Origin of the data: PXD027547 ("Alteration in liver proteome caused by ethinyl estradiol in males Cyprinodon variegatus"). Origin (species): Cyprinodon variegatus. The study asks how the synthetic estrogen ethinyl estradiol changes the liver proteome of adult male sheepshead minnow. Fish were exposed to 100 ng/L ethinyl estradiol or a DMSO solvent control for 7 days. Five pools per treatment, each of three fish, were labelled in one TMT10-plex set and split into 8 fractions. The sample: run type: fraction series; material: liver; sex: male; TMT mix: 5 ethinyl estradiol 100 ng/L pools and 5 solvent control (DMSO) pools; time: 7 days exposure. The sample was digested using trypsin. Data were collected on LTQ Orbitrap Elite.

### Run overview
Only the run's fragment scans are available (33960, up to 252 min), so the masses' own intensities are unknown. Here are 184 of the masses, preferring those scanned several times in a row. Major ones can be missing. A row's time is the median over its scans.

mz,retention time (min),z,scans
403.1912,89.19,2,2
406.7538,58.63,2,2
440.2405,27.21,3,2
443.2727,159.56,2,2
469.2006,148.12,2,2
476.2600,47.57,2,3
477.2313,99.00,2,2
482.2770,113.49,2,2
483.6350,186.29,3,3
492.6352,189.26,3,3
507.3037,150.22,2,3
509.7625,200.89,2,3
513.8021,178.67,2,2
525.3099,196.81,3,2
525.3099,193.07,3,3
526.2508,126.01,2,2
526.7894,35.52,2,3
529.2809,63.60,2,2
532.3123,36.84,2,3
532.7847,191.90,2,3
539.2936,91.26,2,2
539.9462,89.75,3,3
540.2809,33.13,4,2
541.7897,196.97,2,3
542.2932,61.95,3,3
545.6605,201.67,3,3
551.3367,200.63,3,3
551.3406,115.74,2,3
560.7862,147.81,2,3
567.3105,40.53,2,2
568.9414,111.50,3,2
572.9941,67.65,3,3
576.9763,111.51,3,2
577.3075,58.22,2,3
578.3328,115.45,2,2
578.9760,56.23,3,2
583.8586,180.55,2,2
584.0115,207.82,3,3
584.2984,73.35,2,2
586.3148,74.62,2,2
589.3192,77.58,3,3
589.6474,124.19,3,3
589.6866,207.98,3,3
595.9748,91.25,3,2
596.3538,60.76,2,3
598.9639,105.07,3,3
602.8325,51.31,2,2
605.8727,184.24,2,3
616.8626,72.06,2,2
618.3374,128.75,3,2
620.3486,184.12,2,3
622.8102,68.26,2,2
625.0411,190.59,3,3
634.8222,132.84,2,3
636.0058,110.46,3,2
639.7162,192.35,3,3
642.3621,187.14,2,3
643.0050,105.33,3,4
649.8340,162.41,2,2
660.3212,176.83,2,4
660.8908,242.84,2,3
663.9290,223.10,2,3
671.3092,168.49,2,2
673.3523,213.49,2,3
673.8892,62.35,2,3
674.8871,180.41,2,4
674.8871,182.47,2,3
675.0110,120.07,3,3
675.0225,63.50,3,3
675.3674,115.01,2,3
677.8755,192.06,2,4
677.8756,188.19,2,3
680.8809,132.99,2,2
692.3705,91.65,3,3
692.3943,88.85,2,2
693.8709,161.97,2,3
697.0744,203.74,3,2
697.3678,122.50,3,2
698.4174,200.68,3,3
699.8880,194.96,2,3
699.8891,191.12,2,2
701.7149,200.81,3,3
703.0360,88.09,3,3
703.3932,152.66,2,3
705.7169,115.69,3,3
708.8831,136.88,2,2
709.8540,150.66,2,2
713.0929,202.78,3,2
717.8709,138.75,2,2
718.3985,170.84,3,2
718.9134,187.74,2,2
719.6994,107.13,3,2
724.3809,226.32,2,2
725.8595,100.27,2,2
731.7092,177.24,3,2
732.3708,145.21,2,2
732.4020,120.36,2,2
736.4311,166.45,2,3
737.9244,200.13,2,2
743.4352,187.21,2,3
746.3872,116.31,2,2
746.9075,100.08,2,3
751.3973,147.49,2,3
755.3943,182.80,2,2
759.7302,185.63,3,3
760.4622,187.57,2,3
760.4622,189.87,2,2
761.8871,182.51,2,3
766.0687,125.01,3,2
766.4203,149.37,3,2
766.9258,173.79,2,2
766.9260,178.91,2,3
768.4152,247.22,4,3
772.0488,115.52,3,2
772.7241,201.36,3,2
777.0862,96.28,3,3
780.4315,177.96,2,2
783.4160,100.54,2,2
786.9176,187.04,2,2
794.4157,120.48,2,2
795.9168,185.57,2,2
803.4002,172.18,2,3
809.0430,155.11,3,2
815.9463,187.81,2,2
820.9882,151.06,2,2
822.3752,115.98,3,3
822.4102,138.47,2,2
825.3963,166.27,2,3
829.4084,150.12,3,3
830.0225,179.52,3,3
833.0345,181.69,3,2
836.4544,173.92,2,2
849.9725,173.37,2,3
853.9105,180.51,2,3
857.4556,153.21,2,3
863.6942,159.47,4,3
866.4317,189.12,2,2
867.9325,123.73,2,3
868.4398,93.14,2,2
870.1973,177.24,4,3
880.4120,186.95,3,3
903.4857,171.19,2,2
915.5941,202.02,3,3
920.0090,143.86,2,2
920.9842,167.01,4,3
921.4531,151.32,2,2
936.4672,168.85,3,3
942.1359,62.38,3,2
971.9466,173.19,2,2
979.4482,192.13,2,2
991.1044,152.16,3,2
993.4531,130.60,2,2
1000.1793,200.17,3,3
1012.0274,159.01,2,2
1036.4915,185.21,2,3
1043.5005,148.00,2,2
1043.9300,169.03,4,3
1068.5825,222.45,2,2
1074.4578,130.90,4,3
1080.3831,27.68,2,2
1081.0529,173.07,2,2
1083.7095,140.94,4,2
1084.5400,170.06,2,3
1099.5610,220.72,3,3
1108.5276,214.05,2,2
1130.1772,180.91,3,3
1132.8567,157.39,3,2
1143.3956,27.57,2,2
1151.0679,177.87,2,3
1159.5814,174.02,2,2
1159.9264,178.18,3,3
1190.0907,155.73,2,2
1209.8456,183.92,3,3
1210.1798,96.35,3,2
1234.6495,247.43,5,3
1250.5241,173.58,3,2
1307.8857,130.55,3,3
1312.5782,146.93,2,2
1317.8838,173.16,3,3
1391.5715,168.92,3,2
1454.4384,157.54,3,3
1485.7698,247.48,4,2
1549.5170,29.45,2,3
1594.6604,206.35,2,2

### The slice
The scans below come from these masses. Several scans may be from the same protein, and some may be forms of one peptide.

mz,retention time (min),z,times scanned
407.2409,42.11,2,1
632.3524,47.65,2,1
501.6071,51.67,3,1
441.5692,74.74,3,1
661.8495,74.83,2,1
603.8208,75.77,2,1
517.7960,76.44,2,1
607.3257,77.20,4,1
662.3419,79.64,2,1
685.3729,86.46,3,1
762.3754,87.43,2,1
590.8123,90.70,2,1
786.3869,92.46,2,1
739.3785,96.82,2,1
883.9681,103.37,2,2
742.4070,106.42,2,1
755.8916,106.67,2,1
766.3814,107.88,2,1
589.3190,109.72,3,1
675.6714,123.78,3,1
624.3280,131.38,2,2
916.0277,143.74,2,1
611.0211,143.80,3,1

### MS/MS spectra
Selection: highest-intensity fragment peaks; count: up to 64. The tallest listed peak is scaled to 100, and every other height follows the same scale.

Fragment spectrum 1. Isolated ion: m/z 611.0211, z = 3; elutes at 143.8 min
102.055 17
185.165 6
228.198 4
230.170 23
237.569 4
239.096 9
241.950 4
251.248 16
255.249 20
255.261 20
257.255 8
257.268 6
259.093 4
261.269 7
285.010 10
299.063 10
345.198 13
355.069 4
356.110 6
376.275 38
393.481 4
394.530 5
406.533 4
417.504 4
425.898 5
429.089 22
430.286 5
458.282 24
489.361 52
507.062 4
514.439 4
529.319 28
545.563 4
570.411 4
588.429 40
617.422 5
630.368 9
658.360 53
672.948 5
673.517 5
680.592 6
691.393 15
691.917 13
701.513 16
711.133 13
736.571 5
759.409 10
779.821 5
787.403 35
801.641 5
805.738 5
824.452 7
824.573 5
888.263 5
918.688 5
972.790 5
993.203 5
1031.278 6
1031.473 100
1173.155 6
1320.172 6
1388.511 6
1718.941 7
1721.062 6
Peptide candidates: {"[TMT6plex]-DIAEEEDVLVLK[TMT6plex]": "firm"}
Peaks accounted for:
ion	m/z
immonium E	102.055
cleaved tag	230.170
EE internal	259.093
b1	345.198
y1	376.275
a2	430.286
b2	458.282
y2	489.361
b3	529.319
y3	588.429
a4	630.368
b4	658.360
y4	701.513
a5	759.409
b5	787.403
b7	1031.473

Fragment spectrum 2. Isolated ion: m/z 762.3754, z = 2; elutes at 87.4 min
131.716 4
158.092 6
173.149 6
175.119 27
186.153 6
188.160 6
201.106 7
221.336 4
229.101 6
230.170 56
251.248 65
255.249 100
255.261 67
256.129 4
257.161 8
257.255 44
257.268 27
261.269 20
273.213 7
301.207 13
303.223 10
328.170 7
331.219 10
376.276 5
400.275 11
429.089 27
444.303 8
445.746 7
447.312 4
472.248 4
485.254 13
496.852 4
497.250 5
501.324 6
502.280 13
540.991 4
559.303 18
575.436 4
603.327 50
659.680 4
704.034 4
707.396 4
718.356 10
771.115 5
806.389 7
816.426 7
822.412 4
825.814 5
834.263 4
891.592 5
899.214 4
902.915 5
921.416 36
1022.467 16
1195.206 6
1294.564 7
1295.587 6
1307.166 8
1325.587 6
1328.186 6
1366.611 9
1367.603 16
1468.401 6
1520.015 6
Peptide candidates: {"[TMT6plex]-TLC[Carbamidomethyl]SDDTPMVR": "firm"}
Peaks accounted for:
ion	m/z
y1-NH3	158.092
y1	175.119
cleaved tag	230.170
y2-NH3	257.161
a1	303.223
PMV internal	328.170
b1	331.219
b2	444.303
y4-NH3	485.254
y4	502.280
y5	603.327
y6	718.356
b5	806.389
b6	921.416
b7	1022.467

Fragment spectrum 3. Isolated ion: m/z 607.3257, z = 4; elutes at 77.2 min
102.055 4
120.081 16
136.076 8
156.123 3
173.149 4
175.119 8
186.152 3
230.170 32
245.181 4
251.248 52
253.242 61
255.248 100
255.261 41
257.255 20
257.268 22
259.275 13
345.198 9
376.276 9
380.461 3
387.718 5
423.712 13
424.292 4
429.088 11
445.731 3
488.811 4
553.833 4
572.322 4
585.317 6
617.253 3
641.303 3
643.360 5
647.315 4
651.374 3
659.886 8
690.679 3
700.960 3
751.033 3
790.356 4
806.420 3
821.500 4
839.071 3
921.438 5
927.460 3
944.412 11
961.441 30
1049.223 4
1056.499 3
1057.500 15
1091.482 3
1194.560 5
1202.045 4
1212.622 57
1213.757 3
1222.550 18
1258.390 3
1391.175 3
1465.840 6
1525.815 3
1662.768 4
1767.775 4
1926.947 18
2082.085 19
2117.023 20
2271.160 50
Peptide candidates: {"[TMT6plex]-DTREDDFNVEENK[TMT6plex]K[TMT6plex]": "firm"}
Peaks accounted for:
ion	m/z
immonium E	102.055
immonium F	120.081
cleaved tag	230.170
y2+++	245.181
b1	345.198
y1	376.276
b5++	423.712
y3++	424.292
y4++	488.811
b3-NH3	585.317
y7-NH3++	651.374
y7++	659.886
b11++	790.356
b6-NH3	944.412
b6	961.441
b7-NH3	1091.482
a8	1194.560
b8	1222.550
y8	1465.840
y13	2082.085
Probable second peptide in the scan: [TMT6plex]-VQDAYTMR, 2+, precursor 606.82. Ions: y1 175.119, b3 572.322, y5 641.303, b4 643.360, b5 806.420

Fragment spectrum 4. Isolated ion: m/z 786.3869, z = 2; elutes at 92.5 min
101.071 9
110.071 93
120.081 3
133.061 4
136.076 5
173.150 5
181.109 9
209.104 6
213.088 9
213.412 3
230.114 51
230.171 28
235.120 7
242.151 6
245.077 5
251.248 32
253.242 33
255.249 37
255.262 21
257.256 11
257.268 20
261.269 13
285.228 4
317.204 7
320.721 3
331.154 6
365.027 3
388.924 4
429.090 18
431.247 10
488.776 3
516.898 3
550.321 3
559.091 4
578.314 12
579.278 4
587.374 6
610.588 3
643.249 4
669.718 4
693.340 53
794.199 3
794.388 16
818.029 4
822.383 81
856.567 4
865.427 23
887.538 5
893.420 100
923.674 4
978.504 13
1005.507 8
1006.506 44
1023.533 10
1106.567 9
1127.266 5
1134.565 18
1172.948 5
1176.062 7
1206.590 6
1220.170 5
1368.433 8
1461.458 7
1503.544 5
Peptide candidates: {"[TMT6plex]-SNFDEALQAHPN": "firm"}
Peaks accounted for:
ion	m/z
immonium Q	101.071
immonium H	110.071
immonium F	120.081
y1	133.061
AH-CO internal	181.109
AH internal	209.104
y2-NH3	213.088
y2	230.114
cleaved tag	230.171
HP internal	235.120
LQ internal	242.151
DE internal	245.077
b1	317.204
b2	431.247
a3	550.321
b3	578.314
b4	693.340
a5	794.388
b5	822.383
a6	865.427
b6	893.420
a7	978.504
b7	1006.506
a8	1106.567
b8	1134.565

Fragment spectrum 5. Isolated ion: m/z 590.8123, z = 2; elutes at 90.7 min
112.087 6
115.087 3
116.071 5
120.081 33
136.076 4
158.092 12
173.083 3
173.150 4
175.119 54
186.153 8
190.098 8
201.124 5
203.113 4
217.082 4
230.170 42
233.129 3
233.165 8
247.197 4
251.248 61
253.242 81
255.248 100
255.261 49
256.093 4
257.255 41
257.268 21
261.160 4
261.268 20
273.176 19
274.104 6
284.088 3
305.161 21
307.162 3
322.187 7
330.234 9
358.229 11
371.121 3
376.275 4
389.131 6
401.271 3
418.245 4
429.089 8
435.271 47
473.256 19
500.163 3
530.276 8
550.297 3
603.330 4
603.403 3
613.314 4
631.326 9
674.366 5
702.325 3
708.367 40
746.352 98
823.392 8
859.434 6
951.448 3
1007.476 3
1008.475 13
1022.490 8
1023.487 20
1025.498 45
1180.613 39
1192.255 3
Peptide candidates: {"[TMT6plex]-QDGTDLFR": "firm"}
Peaks accounted for:
ion	m/z
immonium R-NH3	112.087
immonium F	120.081
y1-NH3	158.092
y1	175.119
cleaved tag	230.170
DGT-H2O internal	256.093
DGT internal	274.104
y2-NH3	305.161
y2	322.187
a1	330.234
b1	358.229
DGTD internal	389.131
y3-NH3	418.245
y3	435.271
b2	473.256
b3	530.276
y4	550.297
a4	603.330
b4-H2O	613.314
b4	631.326
y6	708.367
b5	746.352
y7	823.392
b6	859.434
precursor	1180.613

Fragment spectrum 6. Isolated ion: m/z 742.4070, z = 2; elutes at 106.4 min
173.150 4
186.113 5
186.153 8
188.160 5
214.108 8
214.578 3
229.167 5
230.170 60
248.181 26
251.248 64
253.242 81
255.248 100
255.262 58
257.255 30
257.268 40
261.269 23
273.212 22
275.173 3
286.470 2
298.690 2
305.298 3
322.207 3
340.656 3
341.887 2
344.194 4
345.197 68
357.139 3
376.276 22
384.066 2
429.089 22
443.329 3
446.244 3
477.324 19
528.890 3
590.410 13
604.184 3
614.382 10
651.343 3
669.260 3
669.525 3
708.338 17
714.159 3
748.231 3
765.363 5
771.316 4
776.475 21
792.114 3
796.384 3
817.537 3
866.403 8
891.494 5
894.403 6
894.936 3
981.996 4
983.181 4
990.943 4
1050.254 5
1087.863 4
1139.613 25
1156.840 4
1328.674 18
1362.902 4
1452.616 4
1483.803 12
Peptide candidates: {"[TMT6plex]-N[Deamidated]TFDGELTK[TMT6plex]": "firm"}
Peaks accounted for:
ion	m/z
cleaved tag	230.170
b1	345.197
y1	376.276
b2	446.244
y2	477.324
y3	590.410
b4	708.338
b5	765.363
y5	776.475
a6	866.403
y6	891.494
b6	894.403
y8	1139.613
precursor	1483.803

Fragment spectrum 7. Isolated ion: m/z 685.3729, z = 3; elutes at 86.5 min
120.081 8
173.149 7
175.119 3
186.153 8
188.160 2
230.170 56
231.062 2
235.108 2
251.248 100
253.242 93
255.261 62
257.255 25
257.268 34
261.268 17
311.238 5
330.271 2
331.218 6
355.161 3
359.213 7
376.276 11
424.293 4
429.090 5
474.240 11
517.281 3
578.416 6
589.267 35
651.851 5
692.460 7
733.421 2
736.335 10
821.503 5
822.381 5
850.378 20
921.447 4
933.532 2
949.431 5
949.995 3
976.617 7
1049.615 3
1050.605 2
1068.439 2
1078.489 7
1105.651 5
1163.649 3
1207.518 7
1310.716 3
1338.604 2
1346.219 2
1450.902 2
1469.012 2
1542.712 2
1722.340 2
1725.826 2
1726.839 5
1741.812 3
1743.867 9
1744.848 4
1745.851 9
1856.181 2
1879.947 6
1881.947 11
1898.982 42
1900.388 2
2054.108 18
Against scan 3, the neutral mass is about 372.18 Da lighter. Shared peaks include that scan's y1 and y3++. Shifted by that mass: scan 3's b6 to 589.267 (b3 here), b8 to 850.378 (b5 here).
Peptide candidates: {"[TMT6plex]-EDDFNVEENK[TMT6plex]K[TMT6plex]": "firm"}
Peaks accounted for:
ion	m/z
immonium F	120.081
cleaved tag	230.170
a1	331.218
b1	359.213
y1	376.276
y3++	424.293
b2	474.240
b3	589.267
y8++	733.421
b4	736.335
a5	822.381
b5	850.378
y4	976.617
b7	1078.489
y5	1105.651
precursor	2054.108

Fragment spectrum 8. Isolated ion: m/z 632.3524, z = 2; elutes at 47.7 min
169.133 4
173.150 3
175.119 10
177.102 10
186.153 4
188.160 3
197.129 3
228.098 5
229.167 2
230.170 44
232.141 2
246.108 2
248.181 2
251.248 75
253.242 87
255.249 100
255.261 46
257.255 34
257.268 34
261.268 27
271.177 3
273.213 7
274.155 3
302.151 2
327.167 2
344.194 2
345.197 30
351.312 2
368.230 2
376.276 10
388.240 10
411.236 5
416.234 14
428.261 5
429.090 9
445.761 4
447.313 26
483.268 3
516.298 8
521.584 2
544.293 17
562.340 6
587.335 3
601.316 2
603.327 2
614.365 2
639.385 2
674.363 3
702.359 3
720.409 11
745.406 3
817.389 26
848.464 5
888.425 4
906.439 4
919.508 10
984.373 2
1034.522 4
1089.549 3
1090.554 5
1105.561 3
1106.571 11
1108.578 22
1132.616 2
Peptide candidates: {"[TMT6plex]-DAQSADAK[TMT6plex]": "firm"}
Peaks accounted for:
ion	m/z
cleaved tag	230.170
b1	345.197
y1	376.276
a2	388.240
b2	416.234
y2	447.313
a3	516.298
b3	544.293
y3	562.340
a5	674.363
b5	702.359
y5	720.409
b6	817.389
y6	848.464
b7	888.425
y7	919.508

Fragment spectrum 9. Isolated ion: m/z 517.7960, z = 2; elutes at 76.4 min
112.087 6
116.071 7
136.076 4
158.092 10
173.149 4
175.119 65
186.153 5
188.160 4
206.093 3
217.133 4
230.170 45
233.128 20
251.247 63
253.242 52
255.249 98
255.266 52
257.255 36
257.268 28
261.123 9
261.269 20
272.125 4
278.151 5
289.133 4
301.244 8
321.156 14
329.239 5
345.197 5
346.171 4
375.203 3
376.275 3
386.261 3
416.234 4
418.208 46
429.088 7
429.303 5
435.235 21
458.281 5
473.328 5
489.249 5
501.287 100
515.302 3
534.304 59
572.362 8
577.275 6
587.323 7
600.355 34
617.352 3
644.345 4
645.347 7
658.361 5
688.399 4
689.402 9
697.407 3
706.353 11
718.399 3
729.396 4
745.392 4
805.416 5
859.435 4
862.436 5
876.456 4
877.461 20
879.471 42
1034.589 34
Peptide candidates: unassigned

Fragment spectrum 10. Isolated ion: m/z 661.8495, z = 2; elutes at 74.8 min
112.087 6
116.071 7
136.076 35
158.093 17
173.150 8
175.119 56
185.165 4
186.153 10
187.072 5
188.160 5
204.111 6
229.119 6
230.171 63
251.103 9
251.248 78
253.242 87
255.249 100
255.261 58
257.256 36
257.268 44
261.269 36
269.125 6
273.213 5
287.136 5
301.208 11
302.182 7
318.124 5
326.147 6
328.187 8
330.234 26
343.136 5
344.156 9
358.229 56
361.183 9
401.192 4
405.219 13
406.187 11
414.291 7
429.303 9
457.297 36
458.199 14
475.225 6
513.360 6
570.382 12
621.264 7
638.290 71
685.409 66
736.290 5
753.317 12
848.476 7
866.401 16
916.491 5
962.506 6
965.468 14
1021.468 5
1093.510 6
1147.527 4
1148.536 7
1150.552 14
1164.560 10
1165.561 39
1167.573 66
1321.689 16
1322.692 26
Peptide candidates: {"[TMT6plex]-QVIDYNGER": "firm"}
Peaks accounted for:
ion	m/z
immonium R-NH3	112.087
immonium Y	136.076
y1-NH3	158.093
y1	175.119
cleaved tag	230.171
y2-NH3	287.136
VID internal	328.187
a1	330.234
y3-NH3	344.156
b1	358.229
y3	361.183
a2	429.303
b2	457.297
y4-NH3	458.199
y4	475.225
b3	570.382
y5-NH3	621.264
y5	638.290
b4	685.409
y6-NH3	736.290
y6	753.317
b5	848.476
y7	866.401
y8	965.468
precursor	1322.692

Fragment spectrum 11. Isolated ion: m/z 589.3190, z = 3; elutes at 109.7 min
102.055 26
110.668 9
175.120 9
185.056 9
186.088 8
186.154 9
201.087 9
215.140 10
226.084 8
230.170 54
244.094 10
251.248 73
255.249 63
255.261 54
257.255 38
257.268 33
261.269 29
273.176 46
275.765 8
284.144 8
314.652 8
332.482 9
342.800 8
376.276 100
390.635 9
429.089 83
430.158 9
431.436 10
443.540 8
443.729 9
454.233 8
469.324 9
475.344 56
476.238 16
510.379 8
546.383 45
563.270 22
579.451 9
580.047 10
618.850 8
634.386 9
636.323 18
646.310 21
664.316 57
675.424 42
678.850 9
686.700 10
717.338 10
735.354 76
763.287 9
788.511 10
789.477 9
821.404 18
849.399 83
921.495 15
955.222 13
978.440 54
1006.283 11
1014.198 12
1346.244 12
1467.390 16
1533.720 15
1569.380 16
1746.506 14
Peptide candidates: {"[TMT6plex]-MDSTANEIEAVK[TMT6plex]": "firm"}
Peaks accounted for:
ion	m/z
immonium E	102.055
cleaved tag	230.170
y1	376.276
y2	475.344
b2	476.238
y3	546.383
b3	563.270
a4	636.323
b4-H2O	646.310
b4	664.316
y4	675.424
b5-H2O	717.338
b5	735.354
y5	788.511
a6	821.404
b6	849.399
b7	978.440

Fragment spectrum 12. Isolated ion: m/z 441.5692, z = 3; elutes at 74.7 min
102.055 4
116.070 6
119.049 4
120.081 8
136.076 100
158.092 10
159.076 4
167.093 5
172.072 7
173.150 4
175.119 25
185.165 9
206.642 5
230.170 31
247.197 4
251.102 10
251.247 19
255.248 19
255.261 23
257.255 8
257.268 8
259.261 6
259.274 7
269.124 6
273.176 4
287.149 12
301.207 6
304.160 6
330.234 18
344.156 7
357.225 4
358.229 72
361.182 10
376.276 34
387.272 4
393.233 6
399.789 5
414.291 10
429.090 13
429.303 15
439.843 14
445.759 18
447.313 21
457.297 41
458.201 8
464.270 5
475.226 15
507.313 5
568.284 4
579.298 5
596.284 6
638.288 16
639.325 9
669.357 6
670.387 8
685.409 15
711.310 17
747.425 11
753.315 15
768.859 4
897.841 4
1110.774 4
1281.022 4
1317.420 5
Same neutral mass as scan 10, at another charge and at about the same time. Recurring here: that scan's b1, b2, b4, y1, y3, y4, y5 and y6.
Peptide candidates: {"[TMT6plex]-QVIDYNGER": "firm"}
Peaks accounted for:
ion	m/z
immonium E	102.055
immonium Y	136.076
y1-NH3	158.092
NG internal	172.072
y1	175.119
cleaved tag	230.170
y2	304.160
a1	330.234
y3-NH3	344.156
b1	358.229
y3	361.182
a2	429.303
b2	457.297
y4-NH3	458.201
y4	475.226
y5	638.288
b4	685.409
y6	753.315

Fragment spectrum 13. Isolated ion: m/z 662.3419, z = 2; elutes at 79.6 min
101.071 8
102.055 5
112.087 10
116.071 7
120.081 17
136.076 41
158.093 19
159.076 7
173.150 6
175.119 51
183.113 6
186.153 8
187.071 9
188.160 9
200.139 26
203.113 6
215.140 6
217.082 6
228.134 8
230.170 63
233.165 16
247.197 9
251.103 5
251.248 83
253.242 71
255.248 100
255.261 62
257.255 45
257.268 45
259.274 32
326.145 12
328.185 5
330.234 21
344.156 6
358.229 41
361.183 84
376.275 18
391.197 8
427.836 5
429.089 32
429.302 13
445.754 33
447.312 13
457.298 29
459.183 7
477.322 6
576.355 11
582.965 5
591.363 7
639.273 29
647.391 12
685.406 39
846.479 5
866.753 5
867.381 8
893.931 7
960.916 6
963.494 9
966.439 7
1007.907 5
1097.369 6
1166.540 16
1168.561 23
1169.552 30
Against scan 12, this peptide measures about 0.98 Da heavier. Recurring here: scan 12's b1, b2, b4, y1 and y3. Shifted by that mass: scan 12's y5 to 639.273.
Peptide candidates: {"[TMT6plex]-QVIDYN[Deamidated]GER": "firm"}
Peaks accounted for:
ion	m/z
immonium Q	101.071
immonium E	102.055
immonium R-NH3	112.087
immonium Y	136.076
y1-NH3	158.093
y1	175.119
cleaved tag	230.170
VID internal	328.185
a1	330.234
y3-NH3	344.156
b1	358.229
y3	361.183
a2	429.302
b2	457.298
y4-NH3	459.183
y5	639.273
b4	685.406
y7	867.381
b6	963.494

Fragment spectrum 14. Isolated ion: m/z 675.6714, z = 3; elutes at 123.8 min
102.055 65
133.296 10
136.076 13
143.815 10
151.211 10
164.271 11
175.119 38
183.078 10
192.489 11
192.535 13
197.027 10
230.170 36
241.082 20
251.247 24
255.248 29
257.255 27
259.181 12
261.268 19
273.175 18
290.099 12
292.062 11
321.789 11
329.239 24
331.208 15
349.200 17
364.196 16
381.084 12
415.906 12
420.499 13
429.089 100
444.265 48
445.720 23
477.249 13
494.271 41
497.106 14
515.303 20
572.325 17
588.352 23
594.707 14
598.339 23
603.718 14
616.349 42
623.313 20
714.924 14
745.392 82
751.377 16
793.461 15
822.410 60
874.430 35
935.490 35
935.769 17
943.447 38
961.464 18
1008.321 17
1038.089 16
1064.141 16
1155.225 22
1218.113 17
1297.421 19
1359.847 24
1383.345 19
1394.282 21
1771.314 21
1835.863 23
Peptide candidates: {"[TMT6plex]-VDATEESELAQEYGVR": "firm"}
Peaks accounted for:
ion	m/z
immonium E	102.055
immonium Y	136.076
y1	175.119
cleaved tag	230.170
b1	329.239
y3	331.208
b2	444.265
y4-NH3	477.249
y4	494.271
b3	515.303
a4	588.352
b4-H2O	598.339
b4	616.349
y5	623.313
b5	745.392
y6	751.377
y7	822.410
b6	874.430
y8	935.490
b7-H2O	943.447
b7	961.464

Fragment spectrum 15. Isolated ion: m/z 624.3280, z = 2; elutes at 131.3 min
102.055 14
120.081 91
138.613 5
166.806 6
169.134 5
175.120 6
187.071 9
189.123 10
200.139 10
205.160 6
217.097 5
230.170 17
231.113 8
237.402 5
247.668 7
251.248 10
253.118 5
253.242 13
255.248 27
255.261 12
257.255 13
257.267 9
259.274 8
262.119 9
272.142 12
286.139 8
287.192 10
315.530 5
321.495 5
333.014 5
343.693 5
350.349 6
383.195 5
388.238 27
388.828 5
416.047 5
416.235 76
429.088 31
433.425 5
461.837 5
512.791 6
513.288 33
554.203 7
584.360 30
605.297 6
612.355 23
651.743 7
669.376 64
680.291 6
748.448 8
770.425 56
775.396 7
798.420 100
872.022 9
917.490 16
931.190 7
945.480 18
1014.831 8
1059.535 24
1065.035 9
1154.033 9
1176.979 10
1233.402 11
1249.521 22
Peptide candidates: {"[TMT6plex]-GEPVGEFNLG": "firm"}
Peaks accounted for:
ion	m/z
immonium E	102.055
immonium F	120.081
GE internal	187.071
y2	189.123
cleaved tag	230.170
FN internal	262.119
y3-NH3	286.139
b1	287.192
EPVG internal	383.195
a2	388.238
b2	416.235
b3	513.288
a4	584.360
b4	612.355
b5	669.376
a6	770.425
b6	798.420
a7	917.490
b7	945.480
b8	1059.535

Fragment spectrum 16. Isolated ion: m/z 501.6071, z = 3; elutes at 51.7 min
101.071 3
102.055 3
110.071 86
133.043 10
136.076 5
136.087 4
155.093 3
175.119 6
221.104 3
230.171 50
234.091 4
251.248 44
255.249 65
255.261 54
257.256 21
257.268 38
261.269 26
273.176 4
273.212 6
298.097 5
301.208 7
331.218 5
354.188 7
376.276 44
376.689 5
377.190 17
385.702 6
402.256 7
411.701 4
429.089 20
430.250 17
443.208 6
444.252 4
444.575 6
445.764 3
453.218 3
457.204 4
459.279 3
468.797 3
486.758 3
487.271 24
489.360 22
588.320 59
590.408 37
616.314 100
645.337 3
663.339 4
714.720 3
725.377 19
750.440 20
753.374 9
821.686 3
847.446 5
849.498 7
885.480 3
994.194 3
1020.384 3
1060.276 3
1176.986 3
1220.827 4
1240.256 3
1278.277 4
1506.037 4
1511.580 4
Peptide candidates: {"[TMT6plex]-AEGEHC[Carbamidomethyl]TLK[TMT6plex]": "firm"}
Peaks accounted for:
ion	m/z
immonium E	102.055
immonium H	110.071
immonium C(cam)	133.043
cleaved tag	230.171
a1	273.212
HC[Carbamidomethyl] internal	298.097
b1	301.208
y1	376.276
b5++	377.190
a2	402.256
b2	430.250
y5++	444.252
b6++	457.204
a3	459.279
b3	487.271
y2	489.360
a4	588.320
y3	590.408
b4	616.314
a5	725.377
y4	750.440
b5	753.374

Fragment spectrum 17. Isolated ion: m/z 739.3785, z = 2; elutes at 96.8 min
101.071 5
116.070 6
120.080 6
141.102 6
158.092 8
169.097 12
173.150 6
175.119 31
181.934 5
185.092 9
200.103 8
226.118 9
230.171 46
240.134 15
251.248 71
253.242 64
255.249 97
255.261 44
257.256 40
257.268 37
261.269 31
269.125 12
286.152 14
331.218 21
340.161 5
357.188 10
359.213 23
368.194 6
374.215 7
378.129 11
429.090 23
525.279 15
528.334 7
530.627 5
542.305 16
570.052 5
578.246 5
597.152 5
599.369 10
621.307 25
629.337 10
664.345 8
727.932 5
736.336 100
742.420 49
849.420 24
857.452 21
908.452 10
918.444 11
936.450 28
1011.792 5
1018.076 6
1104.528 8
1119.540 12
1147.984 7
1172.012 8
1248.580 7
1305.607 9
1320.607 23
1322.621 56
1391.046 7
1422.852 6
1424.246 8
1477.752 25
Peptide candidates: {"[TMT6plex]-EFDDLSPAAQR": "firm"}
Peaks accounted for:
ion	m/z
immonium Q	101.071
immonium F	120.080
y1-NH3	158.092
y1	175.119
cleaved tag	230.171
PAA internal	240.134
y2-NH3	286.152
a1	331.218
y3-NH3	357.188
b1	359.213
PAAQ internal	368.194
y3	374.215
FDD internal	378.129
y5-NH3	525.279
y5	542.305
b3	621.307
y6	629.337
b4	736.336
y7	742.420
b5	849.420
y8	857.452
a6	908.452
b6-H2O	918.444
b6	936.450
y10	1119.540
precursor	1477.752

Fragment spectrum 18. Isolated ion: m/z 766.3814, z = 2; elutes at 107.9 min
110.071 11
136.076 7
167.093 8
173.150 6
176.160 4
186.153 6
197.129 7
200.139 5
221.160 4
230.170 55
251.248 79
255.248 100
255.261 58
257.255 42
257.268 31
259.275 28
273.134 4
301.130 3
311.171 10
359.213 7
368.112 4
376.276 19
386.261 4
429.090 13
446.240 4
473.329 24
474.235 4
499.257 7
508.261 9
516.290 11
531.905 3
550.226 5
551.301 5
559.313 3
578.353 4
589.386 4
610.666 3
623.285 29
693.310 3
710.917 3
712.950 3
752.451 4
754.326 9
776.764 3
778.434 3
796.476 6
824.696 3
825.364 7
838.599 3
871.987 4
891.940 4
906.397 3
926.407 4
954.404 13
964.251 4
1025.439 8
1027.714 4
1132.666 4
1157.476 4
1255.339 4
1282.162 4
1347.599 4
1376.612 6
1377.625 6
Peptide candidates: {"[TMT6plex]-YDDMAEAMK[TMT6plex]": "good"}
Peaks accounted for:
ion	m/z
immonium Y	136.076
cleaved tag	230.170
y1	376.276
y6-H2O++	446.240
b2	508.261
y3	578.353
b3	623.285
b4	754.326
y5	778.434
b5	825.364
a6	926.407
b6	954.404
b7	1025.439

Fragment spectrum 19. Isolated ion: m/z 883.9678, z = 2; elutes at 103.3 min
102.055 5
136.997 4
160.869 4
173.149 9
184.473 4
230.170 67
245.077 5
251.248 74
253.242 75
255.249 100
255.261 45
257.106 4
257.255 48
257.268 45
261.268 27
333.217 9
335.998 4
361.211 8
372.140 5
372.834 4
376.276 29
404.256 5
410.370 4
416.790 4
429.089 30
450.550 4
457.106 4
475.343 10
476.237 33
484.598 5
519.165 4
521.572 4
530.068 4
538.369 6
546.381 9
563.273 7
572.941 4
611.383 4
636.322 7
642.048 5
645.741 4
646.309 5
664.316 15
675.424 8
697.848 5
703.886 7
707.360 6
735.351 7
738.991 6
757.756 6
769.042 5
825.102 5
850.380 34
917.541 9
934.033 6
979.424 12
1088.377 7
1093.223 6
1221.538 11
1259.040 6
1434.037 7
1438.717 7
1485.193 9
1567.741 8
Compared with scan 11, the neutral mass is about 0.99 Da heavier. The peaks in common include scan 11's b2, b3, b4, b5, y1, y2, y3 and y4. Shifted by that mass: scan 11's b6 to 850.380, b7 to 979.424.
Peptide candidates: {"[TMT6plex]-MDSTAN[Deamidated]EIEAVK[TMT6plex]": "firm"}
Peaks accounted for:
ion	m/z
immonium E	102.055
cleaved tag	230.170
a1	333.217
b1	361.211
y1	376.276
y2	475.343
b2	476.237
y3	546.381
b3	563.273
a4	636.322
b4-H2O	646.309
b4	664.316
y4	675.424
a5	707.360
b5	735.351
b6	850.380
y6	917.541
b7	979.424
b9	1221.538

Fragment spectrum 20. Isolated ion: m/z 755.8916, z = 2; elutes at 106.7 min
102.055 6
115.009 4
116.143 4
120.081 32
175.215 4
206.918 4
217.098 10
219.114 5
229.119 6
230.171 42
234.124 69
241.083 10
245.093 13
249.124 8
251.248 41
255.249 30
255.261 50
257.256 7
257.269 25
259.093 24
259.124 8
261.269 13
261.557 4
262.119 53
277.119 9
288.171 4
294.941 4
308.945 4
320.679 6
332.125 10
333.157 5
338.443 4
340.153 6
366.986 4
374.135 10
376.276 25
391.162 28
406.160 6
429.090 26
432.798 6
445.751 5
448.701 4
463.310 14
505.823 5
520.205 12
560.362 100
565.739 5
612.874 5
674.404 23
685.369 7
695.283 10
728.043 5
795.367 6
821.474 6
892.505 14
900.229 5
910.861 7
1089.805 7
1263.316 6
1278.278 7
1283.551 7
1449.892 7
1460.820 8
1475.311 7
Peptide candidates: {"NFEEVAFNPSK[TMT6plex]": "firm"}
Peaks accounted for:
ion	m/z
immonium E	102.055
immonium F	120.081
AF internal	219.114
EV internal	229.119
cleaved tag	230.171
a2	234.124
EE-H2O internal	241.083
b2-NH3	245.093
FE-CO internal	249.124
EE internal	259.093
b2	262.119
FE internal	277.119
AFN internal	333.157
b3-NH3	374.135
y1	376.276
b3	391.162
FEE internal	406.160
y2	463.310
b4	520.205
y3	560.362
y4	674.404
y5	821.474
y6	892.505

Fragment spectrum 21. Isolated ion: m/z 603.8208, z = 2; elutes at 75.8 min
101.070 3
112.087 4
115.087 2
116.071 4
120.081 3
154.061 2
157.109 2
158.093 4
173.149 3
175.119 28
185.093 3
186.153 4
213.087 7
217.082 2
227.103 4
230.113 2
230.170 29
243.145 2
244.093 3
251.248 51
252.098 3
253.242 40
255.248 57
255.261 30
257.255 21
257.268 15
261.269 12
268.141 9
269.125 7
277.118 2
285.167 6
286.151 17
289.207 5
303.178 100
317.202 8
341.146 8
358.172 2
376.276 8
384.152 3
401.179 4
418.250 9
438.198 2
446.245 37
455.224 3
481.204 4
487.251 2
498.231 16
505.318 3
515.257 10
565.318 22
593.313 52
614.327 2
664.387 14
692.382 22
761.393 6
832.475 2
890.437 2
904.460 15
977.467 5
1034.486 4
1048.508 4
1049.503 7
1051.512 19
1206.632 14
Peptide candidates: {"[TMT6plex]-SEFVPDQR": "firm"}
Peaks accounted for:
ion	m/z
immonium Q	101.070
immonium R-NH3	112.087
immonium F	120.081
y1-H2O	157.109
y1-NH3	158.093
y1	175.119
PD-CO internal	185.093
PD internal	213.087
cleaved tag	230.170
DQ internal	244.093
EF internal	277.118
y2-H2O	285.167
y2-NH3	286.151
a1	289.207
y2	303.178
b1	317.202
PDQ internal	341.146
y3-NH3	401.179
a2	418.250
b2	446.245
y4-NH3	498.231
y4	515.257
a3	565.318
b3	593.313
y5	614.327
a4	664.387
b4	692.382
y6	761.393
y7	890.437
b6	904.460
precursor	1206.632

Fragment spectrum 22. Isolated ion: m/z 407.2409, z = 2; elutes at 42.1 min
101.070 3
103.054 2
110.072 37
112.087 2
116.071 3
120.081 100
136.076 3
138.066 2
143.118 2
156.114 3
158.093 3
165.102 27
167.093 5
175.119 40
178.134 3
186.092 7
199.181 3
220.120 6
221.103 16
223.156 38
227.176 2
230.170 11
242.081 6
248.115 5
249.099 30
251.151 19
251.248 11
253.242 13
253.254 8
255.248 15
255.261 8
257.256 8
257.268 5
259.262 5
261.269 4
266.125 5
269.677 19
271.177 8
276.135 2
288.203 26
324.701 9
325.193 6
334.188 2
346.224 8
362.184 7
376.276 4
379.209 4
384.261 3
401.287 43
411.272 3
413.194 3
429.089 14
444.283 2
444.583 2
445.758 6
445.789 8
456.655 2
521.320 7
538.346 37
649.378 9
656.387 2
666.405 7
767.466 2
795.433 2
Peptide candidates: unassigned

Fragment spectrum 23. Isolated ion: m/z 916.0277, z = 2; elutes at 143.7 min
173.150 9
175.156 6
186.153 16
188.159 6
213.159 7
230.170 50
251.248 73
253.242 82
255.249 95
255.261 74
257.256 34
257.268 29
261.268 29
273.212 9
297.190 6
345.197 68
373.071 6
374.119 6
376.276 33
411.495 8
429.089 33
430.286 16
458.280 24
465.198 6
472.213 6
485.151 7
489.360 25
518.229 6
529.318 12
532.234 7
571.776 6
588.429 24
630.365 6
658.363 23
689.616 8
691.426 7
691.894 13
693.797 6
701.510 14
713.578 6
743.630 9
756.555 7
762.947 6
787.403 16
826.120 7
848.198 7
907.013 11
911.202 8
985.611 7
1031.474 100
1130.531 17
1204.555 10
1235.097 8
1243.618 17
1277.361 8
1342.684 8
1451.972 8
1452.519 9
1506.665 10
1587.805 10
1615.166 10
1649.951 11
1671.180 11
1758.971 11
The same neutral mass as scan 1, in a different charge state and at about the same time. The peaks in common include that scan's b3, b4, b5, b7, y1, y2, y3 and y4.
Peptide candidates: {"[TMT6plex]-DIAEEEDVLVLK[TMT6plex]": "firm"}
Peaks accounted for:
ion	m/z
cleaved tag	230.170
b1	345.197
EED internal	374.119
y1	376.276
a2	430.286
b2	458.280
y2	489.360
b3	529.318
y3	588.429
a4	630.365
b4	658.363
y4	701.510
b5	787.403
precursor-H2O++	907.013
b7	1031.474
b8	1130.531
b9	1243.618
b10	1342.684

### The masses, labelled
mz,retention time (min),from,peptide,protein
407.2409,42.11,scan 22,unknown,-
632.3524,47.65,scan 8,[TMT6plex]-DAQSADAK[TMT6plex],Protein disulfide-isomerase (A0A3Q2CL87)
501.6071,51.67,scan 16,[TMT6plex]-AEGEHC[Carbamidomethyl]TLK[TMT6plex],Calcium-transporting ATPase (A0A3Q2G8D6)
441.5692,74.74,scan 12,[TMT6plex]-QVIDYNGER,Protein disulfide-isomerase (A0A3Q2CL87)
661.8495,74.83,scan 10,[TMT6plex]-QVIDYNGER,Protein disulfide-isomerase (A0A3Q2CL87)
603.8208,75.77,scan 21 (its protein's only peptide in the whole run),[TMT6plex]-SEFVPDQR,"Phytanoyl-CoA dioxygenase, peroxisomal (A0A3Q2DMJ9) (rests on one peptide)"
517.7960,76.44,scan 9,unknown,-
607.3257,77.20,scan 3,[TMT6plex]-DTREDDFNVEENK[TMT6plex]K[TMT6plex],Thyroxine-binding globulin (A0A3Q2DP64)
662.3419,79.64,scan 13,[TMT6plex]-QVIDYN[Deamidated]GER,Protein disulfide-isomerase (A0A3Q2CL87)
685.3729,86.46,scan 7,[TMT6plex]-EDDFNVEENK[TMT6plex]K[TMT6plex],Thyroxine-binding globulin (A0A3Q2DP64)
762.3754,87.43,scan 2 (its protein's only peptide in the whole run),[TMT6plex]-TLC[Carbamidomethyl]SDDTPMVR,"Protein phosphatase 2, regulatory subunit A, beta a (A0A3Q2EBT7) (rests on one peptide)"
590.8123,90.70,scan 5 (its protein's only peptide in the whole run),[TMT6plex]-QDGTDLFR,aromatase (A0A3Q2D765) (rests on one peptide)
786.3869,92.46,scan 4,[TMT6plex]-SNFDEALQAHPN,Protein disulfide-isomerase (A0A3Q2CL87)
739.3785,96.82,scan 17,[TMT6plex]-EFDDLSPAAQR,Calcium-transporting ATPase (A0A3Q2G8D6)
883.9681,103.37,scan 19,[TMT6plex]-MDSTAN[Deamidated]EIEAVK[TMT6plex],Protein disulfide-isomerase (A0A3Q2CL87)
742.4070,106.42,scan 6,[TMT6plex]-N[Deamidated]TFDGELTK[TMT6plex],Protein disulfide-isomerase (A0A3Q2CL87)
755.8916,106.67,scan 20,NFEEVAFNPSK[TMT6plex],Protein disulfide-isomerase (A0A3Q2CL87)
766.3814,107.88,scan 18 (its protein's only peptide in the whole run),[TMT6plex]-YDDMAEAMK[TMT6plex],YWHAZ (rests on one peptide)
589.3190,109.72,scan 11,[TMT6plex]-MDSTANEIEAVK[TMT6plex],Protein disulfide-isomerase (A0A3Q2CL87)
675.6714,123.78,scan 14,[TMT6plex]-VDATEESELAQEYGVR,Protein disulfide-isomerase (A0A3Q2CL87)
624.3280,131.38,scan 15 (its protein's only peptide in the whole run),[TMT6plex]-GEPVGEFNLG,PISD (rests on one peptide)
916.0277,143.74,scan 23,[TMT6plex]-DIAEEEDVLVLK[TMT6plex],Protein disulfide-isomerase (A0A3Q2CL87)
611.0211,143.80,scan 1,[TMT6plex]-DIAEEEDVLVLK[TMT6plex],Protein disulfide-isomerase (A0A3Q2CL87)

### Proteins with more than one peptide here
- Scans 1, 4, 6, 8, 10, 11, 12, 13, 14, 19, 20 and 23: 8 peptides of Protein disulfide-isomerase (A0A3Q2CL87). These scans cover residues 18-29, 31-42, 81-96, 162-169, 213-221, 375-385, 424-435 and 452-460 of its 512 residues.
- Scans 3 and 7: 2 peptides of Thyroxine-binding globulin (A0A3Q2DP64). These scans cover residues 176-189 of its 367 residues.
- Scans 16 and 17: 2 peptides of Calcium-transporting ATPase (A0A3Q2G8D6). These scans cover residues 373-381 and 656-666 of its 1043 residues.